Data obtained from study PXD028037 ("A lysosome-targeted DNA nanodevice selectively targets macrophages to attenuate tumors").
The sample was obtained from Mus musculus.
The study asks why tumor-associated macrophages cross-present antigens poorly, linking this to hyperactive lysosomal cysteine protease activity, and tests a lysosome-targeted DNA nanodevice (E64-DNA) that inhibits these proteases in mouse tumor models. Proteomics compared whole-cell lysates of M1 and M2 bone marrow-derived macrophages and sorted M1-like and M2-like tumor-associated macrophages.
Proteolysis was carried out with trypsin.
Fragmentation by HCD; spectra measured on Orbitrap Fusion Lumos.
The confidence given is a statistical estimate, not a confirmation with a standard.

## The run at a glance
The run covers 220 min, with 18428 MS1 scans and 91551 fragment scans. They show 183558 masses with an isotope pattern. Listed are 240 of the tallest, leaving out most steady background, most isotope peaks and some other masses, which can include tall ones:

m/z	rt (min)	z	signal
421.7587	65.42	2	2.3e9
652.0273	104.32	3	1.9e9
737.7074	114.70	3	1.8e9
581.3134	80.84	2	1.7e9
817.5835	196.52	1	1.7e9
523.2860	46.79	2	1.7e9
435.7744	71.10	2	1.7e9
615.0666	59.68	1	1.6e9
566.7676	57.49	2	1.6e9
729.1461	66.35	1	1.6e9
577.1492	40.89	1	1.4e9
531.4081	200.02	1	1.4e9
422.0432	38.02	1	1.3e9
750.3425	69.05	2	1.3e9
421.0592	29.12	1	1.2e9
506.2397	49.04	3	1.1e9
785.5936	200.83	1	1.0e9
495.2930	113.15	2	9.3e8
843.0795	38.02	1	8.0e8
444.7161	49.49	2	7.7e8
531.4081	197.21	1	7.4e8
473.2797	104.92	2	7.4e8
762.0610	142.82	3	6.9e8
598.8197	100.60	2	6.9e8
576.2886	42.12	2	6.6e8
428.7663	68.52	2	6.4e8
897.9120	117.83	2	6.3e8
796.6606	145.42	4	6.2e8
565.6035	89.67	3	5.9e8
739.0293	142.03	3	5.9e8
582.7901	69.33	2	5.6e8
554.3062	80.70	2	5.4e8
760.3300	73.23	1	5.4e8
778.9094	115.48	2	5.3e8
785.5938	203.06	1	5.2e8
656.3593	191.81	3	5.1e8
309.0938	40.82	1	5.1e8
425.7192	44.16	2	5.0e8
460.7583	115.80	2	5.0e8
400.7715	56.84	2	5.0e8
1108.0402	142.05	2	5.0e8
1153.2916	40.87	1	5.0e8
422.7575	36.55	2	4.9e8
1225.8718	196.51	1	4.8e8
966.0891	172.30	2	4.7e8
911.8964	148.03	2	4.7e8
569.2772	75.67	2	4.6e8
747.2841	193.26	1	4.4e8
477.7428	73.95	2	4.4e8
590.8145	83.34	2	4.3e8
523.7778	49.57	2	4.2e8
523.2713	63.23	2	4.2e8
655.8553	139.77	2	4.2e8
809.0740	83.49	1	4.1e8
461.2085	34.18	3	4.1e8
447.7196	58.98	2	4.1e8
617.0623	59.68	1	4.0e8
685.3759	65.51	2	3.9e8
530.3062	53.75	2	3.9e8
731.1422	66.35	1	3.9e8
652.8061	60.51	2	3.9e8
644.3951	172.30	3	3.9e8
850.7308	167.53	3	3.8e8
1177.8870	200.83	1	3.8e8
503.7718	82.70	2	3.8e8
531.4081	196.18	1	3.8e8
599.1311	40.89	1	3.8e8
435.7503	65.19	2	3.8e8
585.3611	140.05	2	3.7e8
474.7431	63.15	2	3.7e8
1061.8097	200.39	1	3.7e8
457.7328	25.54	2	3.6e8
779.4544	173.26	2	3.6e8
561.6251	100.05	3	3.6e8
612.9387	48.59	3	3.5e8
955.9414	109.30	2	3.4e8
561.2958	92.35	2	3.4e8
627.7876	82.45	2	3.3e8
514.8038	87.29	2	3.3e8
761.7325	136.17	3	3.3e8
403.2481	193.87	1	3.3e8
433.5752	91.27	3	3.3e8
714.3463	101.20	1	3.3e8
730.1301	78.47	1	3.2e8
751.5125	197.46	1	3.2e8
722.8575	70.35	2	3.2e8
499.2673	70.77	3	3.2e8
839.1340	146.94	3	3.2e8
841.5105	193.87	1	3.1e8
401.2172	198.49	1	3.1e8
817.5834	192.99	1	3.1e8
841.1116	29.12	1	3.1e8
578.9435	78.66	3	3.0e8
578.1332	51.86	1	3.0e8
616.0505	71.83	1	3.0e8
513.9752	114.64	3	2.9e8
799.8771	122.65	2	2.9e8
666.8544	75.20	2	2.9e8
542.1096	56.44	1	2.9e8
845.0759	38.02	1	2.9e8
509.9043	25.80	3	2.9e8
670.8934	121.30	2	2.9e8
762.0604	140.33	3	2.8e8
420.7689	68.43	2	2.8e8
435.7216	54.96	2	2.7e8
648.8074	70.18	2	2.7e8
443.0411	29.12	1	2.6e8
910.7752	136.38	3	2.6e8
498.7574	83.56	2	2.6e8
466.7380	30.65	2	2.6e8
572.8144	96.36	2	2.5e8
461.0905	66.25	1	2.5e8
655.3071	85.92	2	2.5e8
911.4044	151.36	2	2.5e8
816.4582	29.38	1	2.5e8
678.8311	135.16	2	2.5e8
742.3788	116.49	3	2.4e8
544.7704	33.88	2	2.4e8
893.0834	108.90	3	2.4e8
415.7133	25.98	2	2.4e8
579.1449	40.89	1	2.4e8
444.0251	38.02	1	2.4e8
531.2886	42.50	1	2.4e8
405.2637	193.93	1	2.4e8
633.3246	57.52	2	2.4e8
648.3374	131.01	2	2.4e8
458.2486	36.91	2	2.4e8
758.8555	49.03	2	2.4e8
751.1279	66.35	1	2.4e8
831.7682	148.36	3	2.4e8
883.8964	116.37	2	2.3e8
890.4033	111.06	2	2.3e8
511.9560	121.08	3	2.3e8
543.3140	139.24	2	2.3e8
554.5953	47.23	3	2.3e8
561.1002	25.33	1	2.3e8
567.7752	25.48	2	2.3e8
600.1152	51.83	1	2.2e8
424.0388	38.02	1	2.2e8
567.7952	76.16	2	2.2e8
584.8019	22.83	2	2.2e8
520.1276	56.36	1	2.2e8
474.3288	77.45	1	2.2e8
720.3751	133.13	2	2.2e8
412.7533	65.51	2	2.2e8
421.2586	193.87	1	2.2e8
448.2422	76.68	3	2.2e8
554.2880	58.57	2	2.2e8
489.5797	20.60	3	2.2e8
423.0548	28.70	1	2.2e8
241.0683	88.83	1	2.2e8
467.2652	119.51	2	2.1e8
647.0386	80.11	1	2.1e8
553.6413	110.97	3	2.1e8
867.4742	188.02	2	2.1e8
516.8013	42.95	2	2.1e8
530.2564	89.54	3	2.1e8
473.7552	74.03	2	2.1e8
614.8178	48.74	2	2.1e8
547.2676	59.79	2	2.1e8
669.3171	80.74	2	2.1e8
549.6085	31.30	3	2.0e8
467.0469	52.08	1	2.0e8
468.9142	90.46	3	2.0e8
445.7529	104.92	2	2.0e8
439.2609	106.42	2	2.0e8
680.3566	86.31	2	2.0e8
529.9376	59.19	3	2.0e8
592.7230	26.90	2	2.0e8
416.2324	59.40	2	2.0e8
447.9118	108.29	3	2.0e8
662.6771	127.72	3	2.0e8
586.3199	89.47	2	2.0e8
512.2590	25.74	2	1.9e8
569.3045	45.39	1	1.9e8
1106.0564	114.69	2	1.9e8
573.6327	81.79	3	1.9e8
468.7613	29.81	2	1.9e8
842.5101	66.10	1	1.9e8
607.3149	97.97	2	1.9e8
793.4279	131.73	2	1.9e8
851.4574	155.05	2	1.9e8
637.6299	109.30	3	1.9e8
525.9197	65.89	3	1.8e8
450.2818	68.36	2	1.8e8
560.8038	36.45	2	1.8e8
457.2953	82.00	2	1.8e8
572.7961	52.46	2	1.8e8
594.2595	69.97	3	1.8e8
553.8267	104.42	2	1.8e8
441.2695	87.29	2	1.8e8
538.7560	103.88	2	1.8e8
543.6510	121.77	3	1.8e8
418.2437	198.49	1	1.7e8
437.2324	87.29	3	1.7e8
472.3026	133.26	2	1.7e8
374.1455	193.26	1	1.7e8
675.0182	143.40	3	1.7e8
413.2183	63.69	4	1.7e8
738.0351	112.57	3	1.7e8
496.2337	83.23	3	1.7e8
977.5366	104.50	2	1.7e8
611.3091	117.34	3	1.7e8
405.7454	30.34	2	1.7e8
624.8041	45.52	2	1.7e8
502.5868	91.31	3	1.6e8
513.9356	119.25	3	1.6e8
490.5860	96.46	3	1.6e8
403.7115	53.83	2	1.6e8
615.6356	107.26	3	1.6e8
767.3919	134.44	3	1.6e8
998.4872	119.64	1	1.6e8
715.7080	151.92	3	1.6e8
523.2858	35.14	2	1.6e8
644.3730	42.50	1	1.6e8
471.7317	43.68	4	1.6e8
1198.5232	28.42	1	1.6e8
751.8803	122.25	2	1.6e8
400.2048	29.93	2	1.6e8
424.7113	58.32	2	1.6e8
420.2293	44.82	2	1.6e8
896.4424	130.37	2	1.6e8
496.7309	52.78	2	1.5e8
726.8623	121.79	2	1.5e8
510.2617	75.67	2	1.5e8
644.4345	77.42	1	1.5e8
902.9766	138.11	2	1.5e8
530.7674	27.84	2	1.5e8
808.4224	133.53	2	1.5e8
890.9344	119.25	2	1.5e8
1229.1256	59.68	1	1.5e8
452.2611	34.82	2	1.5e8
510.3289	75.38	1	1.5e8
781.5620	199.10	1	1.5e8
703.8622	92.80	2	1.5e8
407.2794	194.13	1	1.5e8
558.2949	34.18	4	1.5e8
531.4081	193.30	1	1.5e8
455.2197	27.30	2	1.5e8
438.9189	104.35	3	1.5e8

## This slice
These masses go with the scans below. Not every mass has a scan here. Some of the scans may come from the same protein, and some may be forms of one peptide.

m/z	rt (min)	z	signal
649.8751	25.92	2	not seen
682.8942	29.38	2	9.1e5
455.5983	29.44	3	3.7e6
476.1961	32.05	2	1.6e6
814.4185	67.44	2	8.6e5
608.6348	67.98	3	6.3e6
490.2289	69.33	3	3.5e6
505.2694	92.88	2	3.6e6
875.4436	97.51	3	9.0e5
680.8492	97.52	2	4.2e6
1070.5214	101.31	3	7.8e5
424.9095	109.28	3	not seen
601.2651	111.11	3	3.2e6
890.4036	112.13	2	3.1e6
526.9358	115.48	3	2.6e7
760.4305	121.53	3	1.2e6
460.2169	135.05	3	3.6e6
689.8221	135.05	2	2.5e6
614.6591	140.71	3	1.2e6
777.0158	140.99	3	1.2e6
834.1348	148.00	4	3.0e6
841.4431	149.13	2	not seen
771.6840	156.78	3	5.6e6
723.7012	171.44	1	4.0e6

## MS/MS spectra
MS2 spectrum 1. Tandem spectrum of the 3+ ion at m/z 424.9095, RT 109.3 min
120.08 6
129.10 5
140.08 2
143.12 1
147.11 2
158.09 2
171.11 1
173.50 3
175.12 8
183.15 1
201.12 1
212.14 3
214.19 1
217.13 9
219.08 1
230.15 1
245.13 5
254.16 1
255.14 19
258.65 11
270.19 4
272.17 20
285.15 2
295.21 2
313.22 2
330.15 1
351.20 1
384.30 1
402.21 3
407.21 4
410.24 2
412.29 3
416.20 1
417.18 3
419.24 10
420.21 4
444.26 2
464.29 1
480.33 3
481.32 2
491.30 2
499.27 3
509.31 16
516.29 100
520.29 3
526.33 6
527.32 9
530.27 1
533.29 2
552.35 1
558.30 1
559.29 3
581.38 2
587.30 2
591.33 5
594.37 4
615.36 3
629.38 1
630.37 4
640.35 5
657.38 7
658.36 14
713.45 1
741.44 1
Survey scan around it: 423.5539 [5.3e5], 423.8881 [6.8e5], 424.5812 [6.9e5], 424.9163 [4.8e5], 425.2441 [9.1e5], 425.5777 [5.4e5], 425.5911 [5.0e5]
Interpreted peaks: 175.12 y1, 272.17 y2, 419.24 y3, 516.29 y4, 258.65 y4 2+, 615.36 y5, 313.22 b3, 412.29 b4, 527.32 b5, 658.36 b6, 158.09 y1-NH3, 254.16 y2-H2O, 255.14 y2-NH3, 402.21 y3-NH3, 499.27 y4-NH3, 295.21 b3-H2O, 509.31 b5-H2O, 640.35 b6-H2O, 214.19 a2, 384.30 a4, 630.37 a6, 143.12 AV-CO internal, 171.11 AV internal, 217.13 PF-CO internal, 245.13 PF internal, 417.18 AVN[Deamidated]M internal, 120.08 Imm-F
Suggested sequence: KLAVN[Deamidated]MVPFPR (strong, 95%)

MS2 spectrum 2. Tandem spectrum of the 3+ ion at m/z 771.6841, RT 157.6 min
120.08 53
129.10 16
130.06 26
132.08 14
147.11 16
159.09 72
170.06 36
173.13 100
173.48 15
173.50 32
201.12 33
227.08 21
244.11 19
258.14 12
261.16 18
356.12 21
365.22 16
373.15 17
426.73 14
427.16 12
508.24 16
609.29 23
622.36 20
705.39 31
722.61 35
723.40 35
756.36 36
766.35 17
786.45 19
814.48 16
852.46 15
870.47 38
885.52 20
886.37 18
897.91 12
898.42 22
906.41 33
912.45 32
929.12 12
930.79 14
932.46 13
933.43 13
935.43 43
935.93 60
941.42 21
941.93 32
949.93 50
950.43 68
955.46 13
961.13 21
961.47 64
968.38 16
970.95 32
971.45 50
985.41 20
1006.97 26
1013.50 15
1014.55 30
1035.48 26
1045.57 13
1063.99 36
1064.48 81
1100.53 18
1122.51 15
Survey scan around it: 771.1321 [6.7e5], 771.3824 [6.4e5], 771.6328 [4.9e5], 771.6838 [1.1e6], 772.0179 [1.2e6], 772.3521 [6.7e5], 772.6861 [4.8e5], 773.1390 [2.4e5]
Interpreted peaks: 147.11 y1, 508.24 y4, 609.29 y5, 756.36 y6, 912.45 y8, 1013.50 y9, 1100.53 y10, 935.43 y17 2+, 970.95 y18 2+, 1035.48 y19 2+, 1063.99 y20 2+, 244.11 b2, 373.15 b3, 985.41 b9, 129.10 y1-H2O, 258.14 y2-H2O, 897.91 y16-H2O 2+, 898.42 y16-NH3 2+, 120.08 Imm-F, 159.09 Imm-W, 935.93 y17 2+ isotope, 971.45 y18 2+ isotope, 1064.48 y20 2+ isotope
Suggested sequence: WGEAGAEYVVESTGVFTTMEK and a sodium ion in place of a proton (+21.982 Da), position not fixed by the fragments (strong, 90%)

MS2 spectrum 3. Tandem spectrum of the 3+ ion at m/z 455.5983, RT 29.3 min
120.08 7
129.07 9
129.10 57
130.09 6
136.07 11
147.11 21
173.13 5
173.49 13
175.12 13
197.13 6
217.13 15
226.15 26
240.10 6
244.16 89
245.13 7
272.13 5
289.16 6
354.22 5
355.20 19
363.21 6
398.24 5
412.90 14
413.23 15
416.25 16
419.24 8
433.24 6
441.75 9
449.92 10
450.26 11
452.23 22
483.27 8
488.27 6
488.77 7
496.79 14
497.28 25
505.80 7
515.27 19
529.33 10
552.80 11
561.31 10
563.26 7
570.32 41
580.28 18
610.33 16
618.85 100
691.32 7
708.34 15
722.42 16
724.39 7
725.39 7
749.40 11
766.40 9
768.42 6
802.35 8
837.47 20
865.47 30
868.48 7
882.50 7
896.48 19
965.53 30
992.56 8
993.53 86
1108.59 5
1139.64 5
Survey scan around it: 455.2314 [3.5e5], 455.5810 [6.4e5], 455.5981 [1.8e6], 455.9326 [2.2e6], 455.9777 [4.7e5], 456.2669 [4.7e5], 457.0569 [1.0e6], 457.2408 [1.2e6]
Interpreted peaks: 147.11 y1, 244.16 y2, 722.42 y7, 992.56 y9, 496.79 y9 2+, 1139.64 y10, 570.32 y10 2+, 618.85 y11 2+, 412.90 y11 3+, 226.15 b2, 837.47 b7, 419.24 b7 2+, 497.28 b9 2+, 561.31 b10 2+, 129.10 y1-H2O, 130.09 y1-NH3, 354.22 y3-H2O, 355.20 y3-NH3, 610.33 y11-NH3 2+, 488.27 b9-H2O 2+, 488.77 b9-NH3 2+, 552.80 b10-NH3 2+, 449.92 p-NH3 3+, 217.13 PF-CO internal, 245.13 PF internal, 515.27 PFNR internal, 120.08 Imm-F, 413.23 y11 3+ isotope, 450.26 p-NH3 3+ isotope
Suggested sequence: KPFNRPPGVQPK (very strong, 99%)
Probably co-isolated: KSTVLQQQYNR (3+), giving 175.12 y1, 289.16 y2, 416.25 b4, 452.23 y3, 529.33 b5, 580.28 y4, 708.34 y5

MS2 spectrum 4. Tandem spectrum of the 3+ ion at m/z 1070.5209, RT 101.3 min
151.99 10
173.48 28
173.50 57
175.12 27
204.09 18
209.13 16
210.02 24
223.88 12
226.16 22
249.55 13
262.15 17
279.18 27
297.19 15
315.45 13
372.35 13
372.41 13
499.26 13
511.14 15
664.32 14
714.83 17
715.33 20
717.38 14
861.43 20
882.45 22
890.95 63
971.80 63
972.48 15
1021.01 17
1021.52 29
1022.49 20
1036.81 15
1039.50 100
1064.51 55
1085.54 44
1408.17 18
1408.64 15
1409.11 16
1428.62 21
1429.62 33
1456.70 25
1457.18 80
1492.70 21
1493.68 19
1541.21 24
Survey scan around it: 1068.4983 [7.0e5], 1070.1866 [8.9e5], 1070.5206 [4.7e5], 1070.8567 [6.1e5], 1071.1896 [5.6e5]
Interpreted peaks: 175.12 y1, 1039.50 y10, 714.83 y13 2+, 1408.17 y26 2+, 1456.70 y27 2+, 226.16 b2, 297.19 b3, 890.95 b17 2+, 1021.01 b19 2+, 1085.54 b20 2+, 209.13 b2-NH3, 279.18 b3-H2O, 882.45 b17-NH3 2+, 1064.51 p-NH3 3+, 715.33 y13 2+ isotope, 1021.52 b19 2+ isotope
Suggested sequence: KPAPPQGSRPESTVSFNPYEPTGGPWGPDR with an M+1 precursor (weak, 60%)

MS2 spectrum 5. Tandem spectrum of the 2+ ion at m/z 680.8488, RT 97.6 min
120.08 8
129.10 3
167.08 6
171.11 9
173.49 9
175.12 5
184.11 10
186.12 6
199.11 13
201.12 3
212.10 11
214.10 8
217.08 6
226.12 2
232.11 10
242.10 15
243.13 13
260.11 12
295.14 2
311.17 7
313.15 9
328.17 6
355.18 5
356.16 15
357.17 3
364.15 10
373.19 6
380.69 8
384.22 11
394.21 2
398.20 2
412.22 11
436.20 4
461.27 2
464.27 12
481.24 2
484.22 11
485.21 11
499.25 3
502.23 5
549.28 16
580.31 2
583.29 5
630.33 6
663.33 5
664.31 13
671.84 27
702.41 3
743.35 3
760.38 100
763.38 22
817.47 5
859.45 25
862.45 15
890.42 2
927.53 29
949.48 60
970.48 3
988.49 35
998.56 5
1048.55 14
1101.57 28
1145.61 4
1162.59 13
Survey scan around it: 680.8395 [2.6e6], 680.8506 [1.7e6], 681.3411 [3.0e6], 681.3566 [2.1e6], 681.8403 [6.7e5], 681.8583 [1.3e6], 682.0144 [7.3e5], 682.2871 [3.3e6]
Interpreted peaks: 175.12 y1, 436.20 y3, 549.28 y4, 664.31 y5, 763.38 y6, 862.45 y7, 949.48 y8, 1048.55 y9, 1162.59 y10, 630.33 y11 2+, 199.11 b2, 313.15 b3, 412.22 b4, 499.25 b5, 373.19 y6-H2O 2+, 295.14 b3-H2O, 394.21 b4-H2O, 481.24 b5-H2O, 580.31 b6-H2O, 171.11 a2, 384.22 a4, 311.17 PNV internal, 398.20 PNVS internal
Suggested sequence: TPNVSVVDLTC[Carbamidomethyl]R (very strong, 99%)

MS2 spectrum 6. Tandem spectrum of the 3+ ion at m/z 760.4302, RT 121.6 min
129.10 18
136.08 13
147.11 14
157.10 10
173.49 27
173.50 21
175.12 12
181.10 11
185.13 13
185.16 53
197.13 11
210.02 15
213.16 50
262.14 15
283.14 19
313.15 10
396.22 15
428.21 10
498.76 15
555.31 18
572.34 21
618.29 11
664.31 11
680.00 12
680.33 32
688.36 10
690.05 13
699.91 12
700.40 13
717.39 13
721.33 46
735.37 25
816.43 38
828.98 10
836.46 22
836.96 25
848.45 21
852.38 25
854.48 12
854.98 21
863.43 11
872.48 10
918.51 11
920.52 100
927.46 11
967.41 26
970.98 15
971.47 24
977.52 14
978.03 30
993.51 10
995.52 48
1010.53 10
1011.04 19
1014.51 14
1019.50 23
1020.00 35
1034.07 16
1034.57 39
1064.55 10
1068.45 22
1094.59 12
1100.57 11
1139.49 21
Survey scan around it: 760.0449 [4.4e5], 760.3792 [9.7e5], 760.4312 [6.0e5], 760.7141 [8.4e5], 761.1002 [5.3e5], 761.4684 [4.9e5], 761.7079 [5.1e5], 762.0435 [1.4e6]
Interpreted peaks: 147.11 y1, 572.34 y5, 1100.57 y9, 836.46 y14 2+, 977.52 y17 2+, 1034.07 y18 2+, 213.16 b2, 854.48 b15 2+, 129.10 y1-H2O, 555.31 y5-NH3, 185.16 a2, 283.14 N[Ammonia-loss]GK internal, 313.15 PTN internal, 396.22 IN[Ammonia-loss]GK internal, 700.40 PITIFQ internal, 836.96 y14 2+ isotope, 854.98 b15 2+ isotope, 978.03 y17 2+ isotope
Suggested sequence: LVIN[Ammonia-loss]GKPITIFQERDPTNIK (very weak, 35%)

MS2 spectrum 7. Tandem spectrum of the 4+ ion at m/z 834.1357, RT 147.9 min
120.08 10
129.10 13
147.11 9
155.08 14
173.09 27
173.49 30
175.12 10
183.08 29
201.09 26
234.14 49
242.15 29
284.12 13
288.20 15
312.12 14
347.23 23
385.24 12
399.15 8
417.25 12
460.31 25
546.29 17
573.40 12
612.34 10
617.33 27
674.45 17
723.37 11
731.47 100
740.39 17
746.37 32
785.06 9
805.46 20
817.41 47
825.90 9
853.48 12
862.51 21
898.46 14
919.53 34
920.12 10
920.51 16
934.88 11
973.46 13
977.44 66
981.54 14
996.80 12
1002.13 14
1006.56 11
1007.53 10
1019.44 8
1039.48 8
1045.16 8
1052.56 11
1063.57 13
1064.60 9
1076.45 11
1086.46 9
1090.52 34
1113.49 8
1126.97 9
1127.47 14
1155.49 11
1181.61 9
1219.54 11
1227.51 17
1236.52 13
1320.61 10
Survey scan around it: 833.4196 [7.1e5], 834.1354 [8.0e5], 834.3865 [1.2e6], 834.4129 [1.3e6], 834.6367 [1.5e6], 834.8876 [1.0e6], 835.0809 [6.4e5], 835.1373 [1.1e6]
Interpreted peaks: 147.11 y1, 234.14 y2, 347.23 y3, 460.31 y4, 573.40 y5, 674.45 y6, 731.47 y7, 862.51 y8, 919.53 y9, 1006.56 y10, 1063.57 y11, 740.39 y23 3+, 1002.13 y29 3+, 1045.16 y30 3+, 201.09 b2, 1236.52 b24 2+, 129.10 y1-H2O, 183.08 b2-H2O, 312.12 b3-H2O, 399.15 b4-H2O, 934.88 b16-NH3 2+, 1019.44 b18-H2O 2+, 1076.45 b20-H2O 2+, 1126.97 b21-H2O 2+, 1127.47 b21-NH3 2+, 1155.49 b22-H2O 2+, 1227.51 b24-H2O 2+, 173.09 a2, 242.15 LQ internal, 385.24 GTLL internal, 120.08 Imm-F
Suggested sequence: EAESC[Carbamidomethyl]DC[Carbamidomethyl]LQGFQLTHSLGGGTGSGMGTLLISK with a sodium ion in place of a proton (+21.982 Da) (unlocalised) (weak, 40%)

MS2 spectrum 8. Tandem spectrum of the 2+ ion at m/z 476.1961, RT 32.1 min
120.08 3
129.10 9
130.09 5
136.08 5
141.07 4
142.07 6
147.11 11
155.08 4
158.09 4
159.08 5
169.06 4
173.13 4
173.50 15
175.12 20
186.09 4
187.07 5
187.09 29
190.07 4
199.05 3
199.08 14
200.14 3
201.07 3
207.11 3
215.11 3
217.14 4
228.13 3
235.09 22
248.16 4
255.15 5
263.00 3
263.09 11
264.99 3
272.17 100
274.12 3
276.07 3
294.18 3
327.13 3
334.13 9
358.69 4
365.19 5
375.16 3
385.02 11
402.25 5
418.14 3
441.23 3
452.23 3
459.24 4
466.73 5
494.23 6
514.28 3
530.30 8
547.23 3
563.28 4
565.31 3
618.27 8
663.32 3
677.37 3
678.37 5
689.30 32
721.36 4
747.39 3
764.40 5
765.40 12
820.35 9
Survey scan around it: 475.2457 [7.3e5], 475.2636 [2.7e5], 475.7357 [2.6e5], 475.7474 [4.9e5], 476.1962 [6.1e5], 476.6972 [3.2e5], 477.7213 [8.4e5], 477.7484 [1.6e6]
Interpreted peaks: 175.12 y1, 272.17 y2, 547.23 y4, 274.12 y4 2+, 618.27 y5, 689.30 y6, 820.35 y7, 263.09 b2, 334.13 b3, 158.09 y1-NH3, 255.15 y2-NH3, 235.09 a2, 276.07 C[Carbamidomethyl]D internal, 418.14 AAC[Carbamidomethyl]D internal
Suggested sequence: MMAAC[Carbamidomethyl]DPR (very strong, 99%)

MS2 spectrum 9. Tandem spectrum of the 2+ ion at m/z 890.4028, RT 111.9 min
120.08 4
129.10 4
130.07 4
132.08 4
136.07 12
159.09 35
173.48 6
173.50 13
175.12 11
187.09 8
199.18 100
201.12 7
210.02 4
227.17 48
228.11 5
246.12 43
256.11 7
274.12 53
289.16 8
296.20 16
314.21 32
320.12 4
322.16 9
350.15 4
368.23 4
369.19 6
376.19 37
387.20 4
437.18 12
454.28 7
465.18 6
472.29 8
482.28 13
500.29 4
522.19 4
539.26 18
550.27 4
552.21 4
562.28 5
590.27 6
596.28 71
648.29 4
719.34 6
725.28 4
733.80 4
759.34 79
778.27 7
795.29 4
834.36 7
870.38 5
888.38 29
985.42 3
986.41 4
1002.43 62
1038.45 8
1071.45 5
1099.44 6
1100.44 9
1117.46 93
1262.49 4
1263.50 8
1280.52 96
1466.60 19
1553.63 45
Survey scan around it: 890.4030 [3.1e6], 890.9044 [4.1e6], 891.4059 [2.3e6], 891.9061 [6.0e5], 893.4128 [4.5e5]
Interpreted peaks: 175.12 y1, 289.16 y2, 376.19 y3, 539.26 y4, 596.28 y5, 759.34 y6, 888.38 y7, 1002.43 y8, 1117.46 y9, 1280.52 y10, 1466.60 y11, 733.80 y11 2+, 1553.63 y12, 227.17 b2, 314.21 b3, 500.29 b4, 870.38 y7-H2O, 1099.44 y9-H2O, 1100.44 y9-NH3, 1263.50 y10-NH3, 725.28 y11-NH3 2+, 296.20 b3-H2O, 482.28 b4-H2O, 199.18 a2, 472.29 a4, 201.12 IS internal, 246.12 SW-CO internal, 256.11 SW-H2O internal, 274.12 SW internal, 322.16 WY-CO internal, 350.15 WY internal, 369.19 ISW-H2O internal, 387.20 ISW internal, 437.18 SWY internal, 465.18 WYD internal, 550.27 ISWY internal, 552.21 SWYD internal, 136.07 Imm-Y, 159.09 Imm-W
Suggested sequence: LISWYDNEYGYSNR (very strong, 99%)

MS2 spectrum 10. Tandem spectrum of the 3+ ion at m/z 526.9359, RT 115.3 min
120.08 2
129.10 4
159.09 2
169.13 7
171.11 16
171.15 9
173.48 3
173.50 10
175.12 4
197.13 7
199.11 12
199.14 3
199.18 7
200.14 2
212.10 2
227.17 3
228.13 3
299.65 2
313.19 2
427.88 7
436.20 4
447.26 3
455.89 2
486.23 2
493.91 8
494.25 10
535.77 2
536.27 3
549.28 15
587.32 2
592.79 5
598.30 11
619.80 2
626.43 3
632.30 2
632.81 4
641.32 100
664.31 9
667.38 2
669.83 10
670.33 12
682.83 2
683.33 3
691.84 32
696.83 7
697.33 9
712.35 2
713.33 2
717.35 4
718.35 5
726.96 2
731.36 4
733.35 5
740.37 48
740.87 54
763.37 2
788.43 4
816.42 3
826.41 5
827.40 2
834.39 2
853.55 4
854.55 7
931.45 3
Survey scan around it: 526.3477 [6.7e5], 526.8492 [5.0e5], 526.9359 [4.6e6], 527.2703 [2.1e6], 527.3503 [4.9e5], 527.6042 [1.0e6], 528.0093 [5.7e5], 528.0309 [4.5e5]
Interpreted peaks: no assignments
Suggested sequence: no confident match

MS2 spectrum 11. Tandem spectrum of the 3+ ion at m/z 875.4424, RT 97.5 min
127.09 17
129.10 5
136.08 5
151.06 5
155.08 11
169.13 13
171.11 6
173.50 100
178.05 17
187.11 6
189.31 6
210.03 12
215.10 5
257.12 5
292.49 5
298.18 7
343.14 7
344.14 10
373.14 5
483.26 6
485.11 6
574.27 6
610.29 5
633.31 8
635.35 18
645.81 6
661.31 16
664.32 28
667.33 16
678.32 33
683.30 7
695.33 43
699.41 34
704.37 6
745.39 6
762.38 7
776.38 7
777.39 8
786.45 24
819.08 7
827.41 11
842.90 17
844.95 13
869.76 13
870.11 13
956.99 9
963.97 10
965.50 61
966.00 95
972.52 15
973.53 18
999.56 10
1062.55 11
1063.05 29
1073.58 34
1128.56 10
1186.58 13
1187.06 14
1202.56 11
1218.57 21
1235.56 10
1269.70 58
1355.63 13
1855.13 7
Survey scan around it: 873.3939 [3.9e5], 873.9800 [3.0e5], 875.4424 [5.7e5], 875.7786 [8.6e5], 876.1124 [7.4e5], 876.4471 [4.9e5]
Interpreted peaks: 699.41 y7, 786.45 y8, 972.52 y9, 1073.58 y10, 1269.70 y12, 635.35 y12 2+, 844.95 y16 2+, 965.50 y19 2+, 1062.55 y21 2+, 171.11 b2, 695.33 b7, 574.27 b12 2+, 1218.57 b13, 1355.63 b14, 678.32 b14 2+, 776.38 b16 2+, 956.99 y19-NH3 2+, 667.33 a7, 869.76 p-NH3 3+, 257.12 GAQ internal, 298.18 PVT internal, 966.00 y19 2+ isotope, 973.53 y9 isotope
Suggested sequence: IGAQMGHPGSPNAHPVTWSPGGIISR (strong, 90%)

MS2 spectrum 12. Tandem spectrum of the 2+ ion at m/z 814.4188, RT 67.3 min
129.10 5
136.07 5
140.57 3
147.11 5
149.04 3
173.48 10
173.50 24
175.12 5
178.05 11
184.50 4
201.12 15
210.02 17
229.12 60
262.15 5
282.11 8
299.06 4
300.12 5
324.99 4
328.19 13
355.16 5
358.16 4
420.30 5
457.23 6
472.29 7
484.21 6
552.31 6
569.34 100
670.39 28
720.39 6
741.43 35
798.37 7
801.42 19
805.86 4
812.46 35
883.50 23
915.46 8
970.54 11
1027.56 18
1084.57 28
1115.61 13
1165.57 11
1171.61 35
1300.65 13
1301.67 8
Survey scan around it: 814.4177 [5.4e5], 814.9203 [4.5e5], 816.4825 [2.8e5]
Interpreted peaks: 175.12 y1, 262.15 y2, 472.29 y4, 569.34 y5, 670.39 y6, 741.43 y7, 812.46 y8, 883.50 y9, 970.54 y10, 1027.56 y11, 1084.57 y12, 1171.61 y13, 1300.65 y14, 229.12 b2, 328.19 b3, 457.23 b4, 552.31 y5-NH3, 798.37 b9-H2O, 201.12 a2, 358.16 EVE internal
Suggested sequence: VEVESGGSAAATPPLSR (very strong, 99%)

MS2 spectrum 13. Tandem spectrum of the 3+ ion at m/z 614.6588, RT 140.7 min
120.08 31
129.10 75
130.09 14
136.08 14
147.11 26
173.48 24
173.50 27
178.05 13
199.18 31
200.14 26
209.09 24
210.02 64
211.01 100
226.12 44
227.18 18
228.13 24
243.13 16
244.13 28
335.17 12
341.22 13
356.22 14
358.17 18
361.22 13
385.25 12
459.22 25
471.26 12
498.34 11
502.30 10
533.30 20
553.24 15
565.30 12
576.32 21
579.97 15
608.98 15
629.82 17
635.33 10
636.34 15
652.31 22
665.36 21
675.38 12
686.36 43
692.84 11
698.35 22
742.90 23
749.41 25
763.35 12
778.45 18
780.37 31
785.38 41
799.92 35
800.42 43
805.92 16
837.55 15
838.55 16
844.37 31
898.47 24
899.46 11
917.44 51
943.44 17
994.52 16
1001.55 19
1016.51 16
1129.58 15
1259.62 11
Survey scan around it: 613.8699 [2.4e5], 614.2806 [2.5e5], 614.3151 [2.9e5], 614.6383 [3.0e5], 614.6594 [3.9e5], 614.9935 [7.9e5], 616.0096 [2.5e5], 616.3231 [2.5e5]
Interpreted peaks: 147.11 y1, 335.17 y3, 553.24 y5, 652.31 y6, 780.37 y7, 917.44 y8, 459.22 y8 2+, 1016.51 y9, 1129.58 y10, 565.30 y10 2+, 629.82 y11 2+, 686.36 y12 2+, 742.90 y13 2+, 799.92 y14 2+, 576.32 y15 3+, 244.13 b2, 358.17 b3, 471.26 b4, 129.10 y1-H2O, 130.09 y1-NH3, 763.35 y7-NH3, 226.12 b2-H2O, 608.98 p-NH3 3+, 341.22 NII internal, 356.22 IIE internal, 800.42 y14 2+ isotope
Suggested sequence: DKNIIELVHQVSMGMK (very strong, 99%)
Probably co-isolated: DKGEDGLEVLSFEFQK (3+), giving 698.35 y5, 785.38 y6, 844.37 b8, 898.47 y7, 943.44 b9

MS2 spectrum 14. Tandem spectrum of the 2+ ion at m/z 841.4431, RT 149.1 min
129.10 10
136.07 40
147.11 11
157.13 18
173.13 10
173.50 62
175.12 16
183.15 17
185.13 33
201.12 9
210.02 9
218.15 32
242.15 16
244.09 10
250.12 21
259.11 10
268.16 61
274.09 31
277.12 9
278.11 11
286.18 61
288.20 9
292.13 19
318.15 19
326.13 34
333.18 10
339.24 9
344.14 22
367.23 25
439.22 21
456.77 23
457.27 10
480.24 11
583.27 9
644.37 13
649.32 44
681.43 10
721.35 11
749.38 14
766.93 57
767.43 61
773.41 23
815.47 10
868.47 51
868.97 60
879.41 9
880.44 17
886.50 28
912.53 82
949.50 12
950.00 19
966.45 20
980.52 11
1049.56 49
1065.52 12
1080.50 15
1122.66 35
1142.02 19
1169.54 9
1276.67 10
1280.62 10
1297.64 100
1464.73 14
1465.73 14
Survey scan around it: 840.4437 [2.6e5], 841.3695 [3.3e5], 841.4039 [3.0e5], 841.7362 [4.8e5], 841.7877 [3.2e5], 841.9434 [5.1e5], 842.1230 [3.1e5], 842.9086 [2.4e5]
Interpreted peaks: 147.11 y1, 218.15 y2, 333.18 y3, 480.24 y4, 1049.56 y9, 1297.64 y11, 649.32 y11 2+, 749.38 y13 2+, 185.13 b2, 286.18 b3, 1464.73 b13, 129.10 y1-H2O, 201.12 y2-NH3, 1280.62 y11-NH3, 268.16 b3-H2O, 367.23 b4-H2O, 157.13 a2, 1465.73 b13 isotope
Suggested sequence: ALTVPELTQQVFDAK with a sodium ion in place of a proton (+21.982 Da) (unlocalised) (strong, 90%)

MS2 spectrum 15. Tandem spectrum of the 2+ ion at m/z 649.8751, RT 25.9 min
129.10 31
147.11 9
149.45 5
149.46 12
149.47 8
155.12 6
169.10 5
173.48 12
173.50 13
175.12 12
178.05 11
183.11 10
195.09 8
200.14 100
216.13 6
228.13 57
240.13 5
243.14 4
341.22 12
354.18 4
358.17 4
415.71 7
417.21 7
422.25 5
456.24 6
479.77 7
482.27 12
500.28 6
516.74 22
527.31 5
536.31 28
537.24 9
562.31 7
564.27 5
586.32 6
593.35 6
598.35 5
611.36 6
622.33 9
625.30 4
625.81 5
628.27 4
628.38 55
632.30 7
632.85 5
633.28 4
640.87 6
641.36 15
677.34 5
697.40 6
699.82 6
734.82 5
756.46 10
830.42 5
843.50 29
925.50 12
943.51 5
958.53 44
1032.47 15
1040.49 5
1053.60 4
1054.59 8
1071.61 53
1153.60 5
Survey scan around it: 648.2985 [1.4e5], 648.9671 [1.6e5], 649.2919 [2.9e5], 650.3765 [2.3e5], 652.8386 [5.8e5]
Interpreted peaks: 147.11 y1, 628.38 y6, 756.46 y7, 843.50 y8, 422.25 y8 2+, 958.53 y9, 479.77 y9 2+, 1071.61 y10, 536.31 y10 2+, 228.13 b2, 341.22 b3, 456.24 b4, 129.10 y1-H2O, 611.36 y6-NH3, 1053.60 y10-H2O, 1054.59 y10-NH3, 527.31 y10-H2O 2+, 200.14 a2, 640.87 p-H2O 2+, 641.36 p-NH3 2+, 169.10 PA internal, 216.13 SK internal, 240.13 PAA internal, 243.14 NK internal, 482.27 PAANK internal
Suggested sequence: NILDSKPAANKK (very strong, 99%)

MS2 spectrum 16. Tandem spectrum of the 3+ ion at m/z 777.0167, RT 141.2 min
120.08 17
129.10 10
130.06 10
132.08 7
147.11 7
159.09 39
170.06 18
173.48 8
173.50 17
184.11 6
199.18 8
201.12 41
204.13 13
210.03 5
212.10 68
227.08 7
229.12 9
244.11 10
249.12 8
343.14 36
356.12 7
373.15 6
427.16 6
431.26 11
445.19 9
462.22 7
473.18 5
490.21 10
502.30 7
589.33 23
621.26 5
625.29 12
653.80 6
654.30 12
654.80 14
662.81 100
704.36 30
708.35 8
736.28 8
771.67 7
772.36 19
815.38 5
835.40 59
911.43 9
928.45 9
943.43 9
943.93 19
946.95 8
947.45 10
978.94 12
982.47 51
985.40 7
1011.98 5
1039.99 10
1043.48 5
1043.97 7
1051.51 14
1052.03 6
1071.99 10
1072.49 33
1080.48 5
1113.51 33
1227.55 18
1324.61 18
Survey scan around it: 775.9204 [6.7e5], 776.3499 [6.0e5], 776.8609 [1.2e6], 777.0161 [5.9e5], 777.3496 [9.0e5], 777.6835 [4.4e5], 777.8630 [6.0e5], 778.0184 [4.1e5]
Compared with scan 2, this peptide measures about 16.00 Da heavier. Shared peaks include scan 2's b2, b3, b9 and y1. Moved by the same mass, divided by the ion's charge: scan 2's y5 to 625.29, y6 to 772.36, y8 to 928.45, y17 2+ to 943.43, y18 2+ to 978.94.
Interpreted peaks: 147.11 y1, 212.10 y3 2+, 625.29 y5, 772.36 y6, 928.45 y8, 943.43 y17 2+, 978.94 y18 2+, 1043.48 y19 2+, 1071.99 y20 2+, 244.11 b2, 373.15 b3, 985.40 b9, 129.10 y1-H2O, 911.43 y8-NH3, 1227.55 y11-H2O, 946.95 y18-CH4SO 2+, 1039.99 y20-CH4SO 2+, 120.08 Imm-F, 159.09 Imm-W, 943.93 y17 2+ isotope, 947.45 y18-CH4SO 2+ isotope, 1043.97 y19 2+ isotope
Suggested sequence: WGEAGAEYVVESTGVFTTM[Oxidation]EK plus a sodium ion in place of a proton (+21.982 Da), site not determined (strong, 90%)

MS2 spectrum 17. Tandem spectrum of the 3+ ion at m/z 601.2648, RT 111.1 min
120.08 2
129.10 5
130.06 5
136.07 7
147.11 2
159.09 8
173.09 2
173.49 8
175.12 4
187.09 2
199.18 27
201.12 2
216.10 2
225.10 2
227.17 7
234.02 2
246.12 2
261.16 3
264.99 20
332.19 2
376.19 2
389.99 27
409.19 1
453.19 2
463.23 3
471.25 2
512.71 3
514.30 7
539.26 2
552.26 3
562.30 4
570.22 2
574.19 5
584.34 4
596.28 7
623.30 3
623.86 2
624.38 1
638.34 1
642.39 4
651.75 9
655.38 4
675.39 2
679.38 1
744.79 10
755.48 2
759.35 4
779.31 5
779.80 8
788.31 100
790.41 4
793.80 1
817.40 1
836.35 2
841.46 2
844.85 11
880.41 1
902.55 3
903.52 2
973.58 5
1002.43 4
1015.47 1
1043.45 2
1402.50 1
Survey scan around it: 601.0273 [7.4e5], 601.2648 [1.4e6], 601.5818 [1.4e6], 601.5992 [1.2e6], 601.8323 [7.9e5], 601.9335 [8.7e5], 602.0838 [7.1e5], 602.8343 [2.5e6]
Relative to scan 9, this peptide measures about 21.98 Da heavier. The peaks in common include scan 9's b2, y1, y3, y4, y5, y6 and y8. Shifted by that mass, divided by the ion's charge: that scan's y11 2+ to 744.79.
Interpreted peaks: 175.12 y1, 376.19 y3, 539.26 y4, 596.28 y5, 759.35 y6, 1002.43 y8, 570.22 y9 2+, 651.75 y10 2+, 744.79 y11 2+, 788.31 y12 2+, 844.85 y13 2+, 227.17 b2, 1043.45 b8, 779.80 y12-NH3 2+, 199.18 a2, 201.12 IS internal, 574.19 SWYD[Cation:Na] internal, 136.07 Imm-Y, 159.09 Imm-W
Suggested sequence: LISWYDNEYGYSNR and a sodium ion in place of a proton (+21.982 Da), position not fixed by the fragments (strong, 90%)

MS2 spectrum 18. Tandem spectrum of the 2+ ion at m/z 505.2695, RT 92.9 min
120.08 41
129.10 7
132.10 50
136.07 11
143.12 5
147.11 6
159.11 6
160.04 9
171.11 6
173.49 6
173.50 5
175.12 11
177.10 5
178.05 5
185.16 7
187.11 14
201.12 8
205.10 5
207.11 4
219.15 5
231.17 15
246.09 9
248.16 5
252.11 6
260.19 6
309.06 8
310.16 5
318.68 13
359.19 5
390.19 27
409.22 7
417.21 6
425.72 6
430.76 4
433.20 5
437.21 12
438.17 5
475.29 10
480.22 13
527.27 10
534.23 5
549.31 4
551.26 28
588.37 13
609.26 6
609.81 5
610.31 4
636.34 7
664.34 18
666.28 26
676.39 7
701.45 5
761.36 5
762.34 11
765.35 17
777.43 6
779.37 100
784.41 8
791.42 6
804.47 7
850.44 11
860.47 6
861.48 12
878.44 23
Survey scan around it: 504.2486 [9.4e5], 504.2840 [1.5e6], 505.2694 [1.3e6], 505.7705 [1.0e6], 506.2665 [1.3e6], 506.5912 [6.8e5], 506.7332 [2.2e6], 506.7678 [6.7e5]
Interpreted peaks: 132.10 y1, 171.11 b2, 791.42 b9, 878.44 b10, 201.12 y2-H2O, 143.12 a2, 850.44 a10
Suggested sequence: LGPSAPNGPSI (strong, 90%)

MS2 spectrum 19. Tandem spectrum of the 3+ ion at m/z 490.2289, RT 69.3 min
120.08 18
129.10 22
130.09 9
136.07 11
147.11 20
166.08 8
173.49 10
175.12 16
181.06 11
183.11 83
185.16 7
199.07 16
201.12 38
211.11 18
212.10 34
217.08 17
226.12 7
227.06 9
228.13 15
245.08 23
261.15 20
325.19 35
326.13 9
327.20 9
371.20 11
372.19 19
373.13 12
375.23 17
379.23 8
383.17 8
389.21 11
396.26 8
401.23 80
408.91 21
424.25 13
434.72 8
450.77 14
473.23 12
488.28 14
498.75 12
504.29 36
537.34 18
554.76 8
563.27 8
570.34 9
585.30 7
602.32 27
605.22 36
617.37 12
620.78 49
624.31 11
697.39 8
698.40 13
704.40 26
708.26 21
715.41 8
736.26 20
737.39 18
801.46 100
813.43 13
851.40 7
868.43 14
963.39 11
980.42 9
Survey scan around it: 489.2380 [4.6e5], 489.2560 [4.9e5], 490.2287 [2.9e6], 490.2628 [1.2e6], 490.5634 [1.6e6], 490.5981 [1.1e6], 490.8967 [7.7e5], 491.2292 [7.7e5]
Interpreted peaks: no assignments
Suggested sequence: none found

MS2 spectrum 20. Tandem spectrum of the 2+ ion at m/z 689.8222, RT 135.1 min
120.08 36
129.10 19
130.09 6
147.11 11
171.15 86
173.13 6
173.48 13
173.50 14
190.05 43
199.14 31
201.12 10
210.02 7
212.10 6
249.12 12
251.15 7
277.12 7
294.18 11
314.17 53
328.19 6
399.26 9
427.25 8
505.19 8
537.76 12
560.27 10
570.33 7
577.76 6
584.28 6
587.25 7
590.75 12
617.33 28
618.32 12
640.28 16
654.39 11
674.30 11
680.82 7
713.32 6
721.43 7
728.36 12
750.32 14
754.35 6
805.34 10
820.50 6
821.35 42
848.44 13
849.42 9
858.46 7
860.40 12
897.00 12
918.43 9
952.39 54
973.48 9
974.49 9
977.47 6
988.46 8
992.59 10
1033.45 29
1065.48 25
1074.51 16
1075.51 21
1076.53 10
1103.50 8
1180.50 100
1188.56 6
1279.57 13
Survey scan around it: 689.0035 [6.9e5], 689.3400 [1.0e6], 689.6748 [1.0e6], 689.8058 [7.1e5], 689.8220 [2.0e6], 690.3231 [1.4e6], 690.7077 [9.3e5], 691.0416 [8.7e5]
Interpreted peaks: 587.25 y5, 750.32 y6, 821.35 y7, 952.39 y8, 1065.48 y9, 1180.50 y10, 590.75 y10 2+, 1279.57 y11, 640.28 y11 2+, 199.14 b2, 314.17 b3, 427.25 b4, 171.15 a2, 399.26 a4, 680.82 p-H2O 2+, 328.19 VDL internal
Suggested sequence: VVDLMAYMASKE with a sodium ion in place of a proton (+21.982 Da) (unlocalised) (strong, 90%)

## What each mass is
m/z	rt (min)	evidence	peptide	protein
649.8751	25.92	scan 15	NILDSKPAANKK	Coro1c
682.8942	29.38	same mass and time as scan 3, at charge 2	KPFNRPPGVQPK	Syk
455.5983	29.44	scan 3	KPFNRPPGVQPK	Syk
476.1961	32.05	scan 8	MMAAC[Carbamidomethyl]DPR	Tubb5 (or a close relative)
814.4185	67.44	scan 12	VEVESGGSAAATPPLSR	Tsc22d4
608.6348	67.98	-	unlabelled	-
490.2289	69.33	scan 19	unlabelled	-
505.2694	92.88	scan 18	LGPSAPNGPSI	Tsc22d4
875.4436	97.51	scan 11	IGAQMGHPGSPNAHPVTWSPGGIISR	Syk
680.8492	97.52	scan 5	TPNVSVVDLTC[Carbamidomethyl]R	Gapdh (or a close relative)
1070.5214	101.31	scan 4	KPAPPQGSRPESTVSFNPYEPTGGPWGPDR with an M+1 precursor (uncertain)	Syk, if the peptide is right
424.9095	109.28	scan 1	KLAVN[Deamidated]MVPFPR	Tubb5 (or a close relative)
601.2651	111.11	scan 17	LISWYDNEYGYSNR, carrying a sodium ion in place of a proton (+21.982 Da) at an undetermined site	Gapdh
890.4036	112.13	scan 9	LISWYDNEYGYSNR	Gapdh
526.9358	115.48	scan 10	unlabelled	-
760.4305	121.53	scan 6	LVIN[Ammonia-loss]GKPITIFQERDPTNIK (only a guess)	Gapdh, if the peptide is right
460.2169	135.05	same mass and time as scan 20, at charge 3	VVDLMAYMASKE + a sodium ion in place of a proton (+21.982 Da) (site open)	Gapdh
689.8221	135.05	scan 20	VVDLMAYMASKE + a sodium ion in place of a proton (+21.982 Da) (site open)	Gapdh
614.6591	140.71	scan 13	DKNIIELVHQVSMGMK	Syk
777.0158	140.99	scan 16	WGEAGAEYVVESTGVFTTM[Oxidation]EK with a sodium ion in place of a proton (+21.982 Da); the site is not settled	Gapdh
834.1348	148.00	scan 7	EAESC[Carbamidomethyl]DC[Carbamidomethyl]LQGFQLTHSLGGGTGSGMGTLLISK with a sodium ion in place of a proton (+21.982 Da) (unlocalised) (only a guess)	Tubb5 (or a close relative), if the peptide is right
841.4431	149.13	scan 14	ALTVPELTQQVFDAK with a sodium ion in place of a proton (+21.982 Da); the site is not settled	Tubb5
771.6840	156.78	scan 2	WGEAGAEYVVESTGVFTTMEK and a sodium ion in place of a proton (+21.982 Da), position not fixed by the fragments	Gapdh
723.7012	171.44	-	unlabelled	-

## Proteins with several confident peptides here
- Scans 1, 8 and 14: 3 peptides of Tubulin beta-5 chain (Tubb5, P99024). These scans cover residues 252-262, 283-297 and 299-306 of its 444 residues. 2 of the peptides could also come from a close relative. Scan 7 may belong here too.
- Scans 2, 5, 9, 16, 17 and 20: 4 peptides of Glyceraldehyde-3-phosphate dehydrogenase (Gapdh, P16858). These scans cover residues 85-105, 235-246 and 308-333 of its 333 residues. 1 of the peptides could also come from a close relative. Scan 6 may belong here too.
- Scans 3, 11 and 13: 3 peptides of Tyrosine-protein kinase SYK (Syk, P48025). These scans cover residues 104-115, 261-286 and 462-477 of its 629 residues. Scan 4 may belong here too.
- Scans 12 and 18: 2 peptides of TSC22 domain family protein 4 (Tsc22d4, Q9EQN3). These scans cover residues 212-228 and 377-387 of its 387 residues.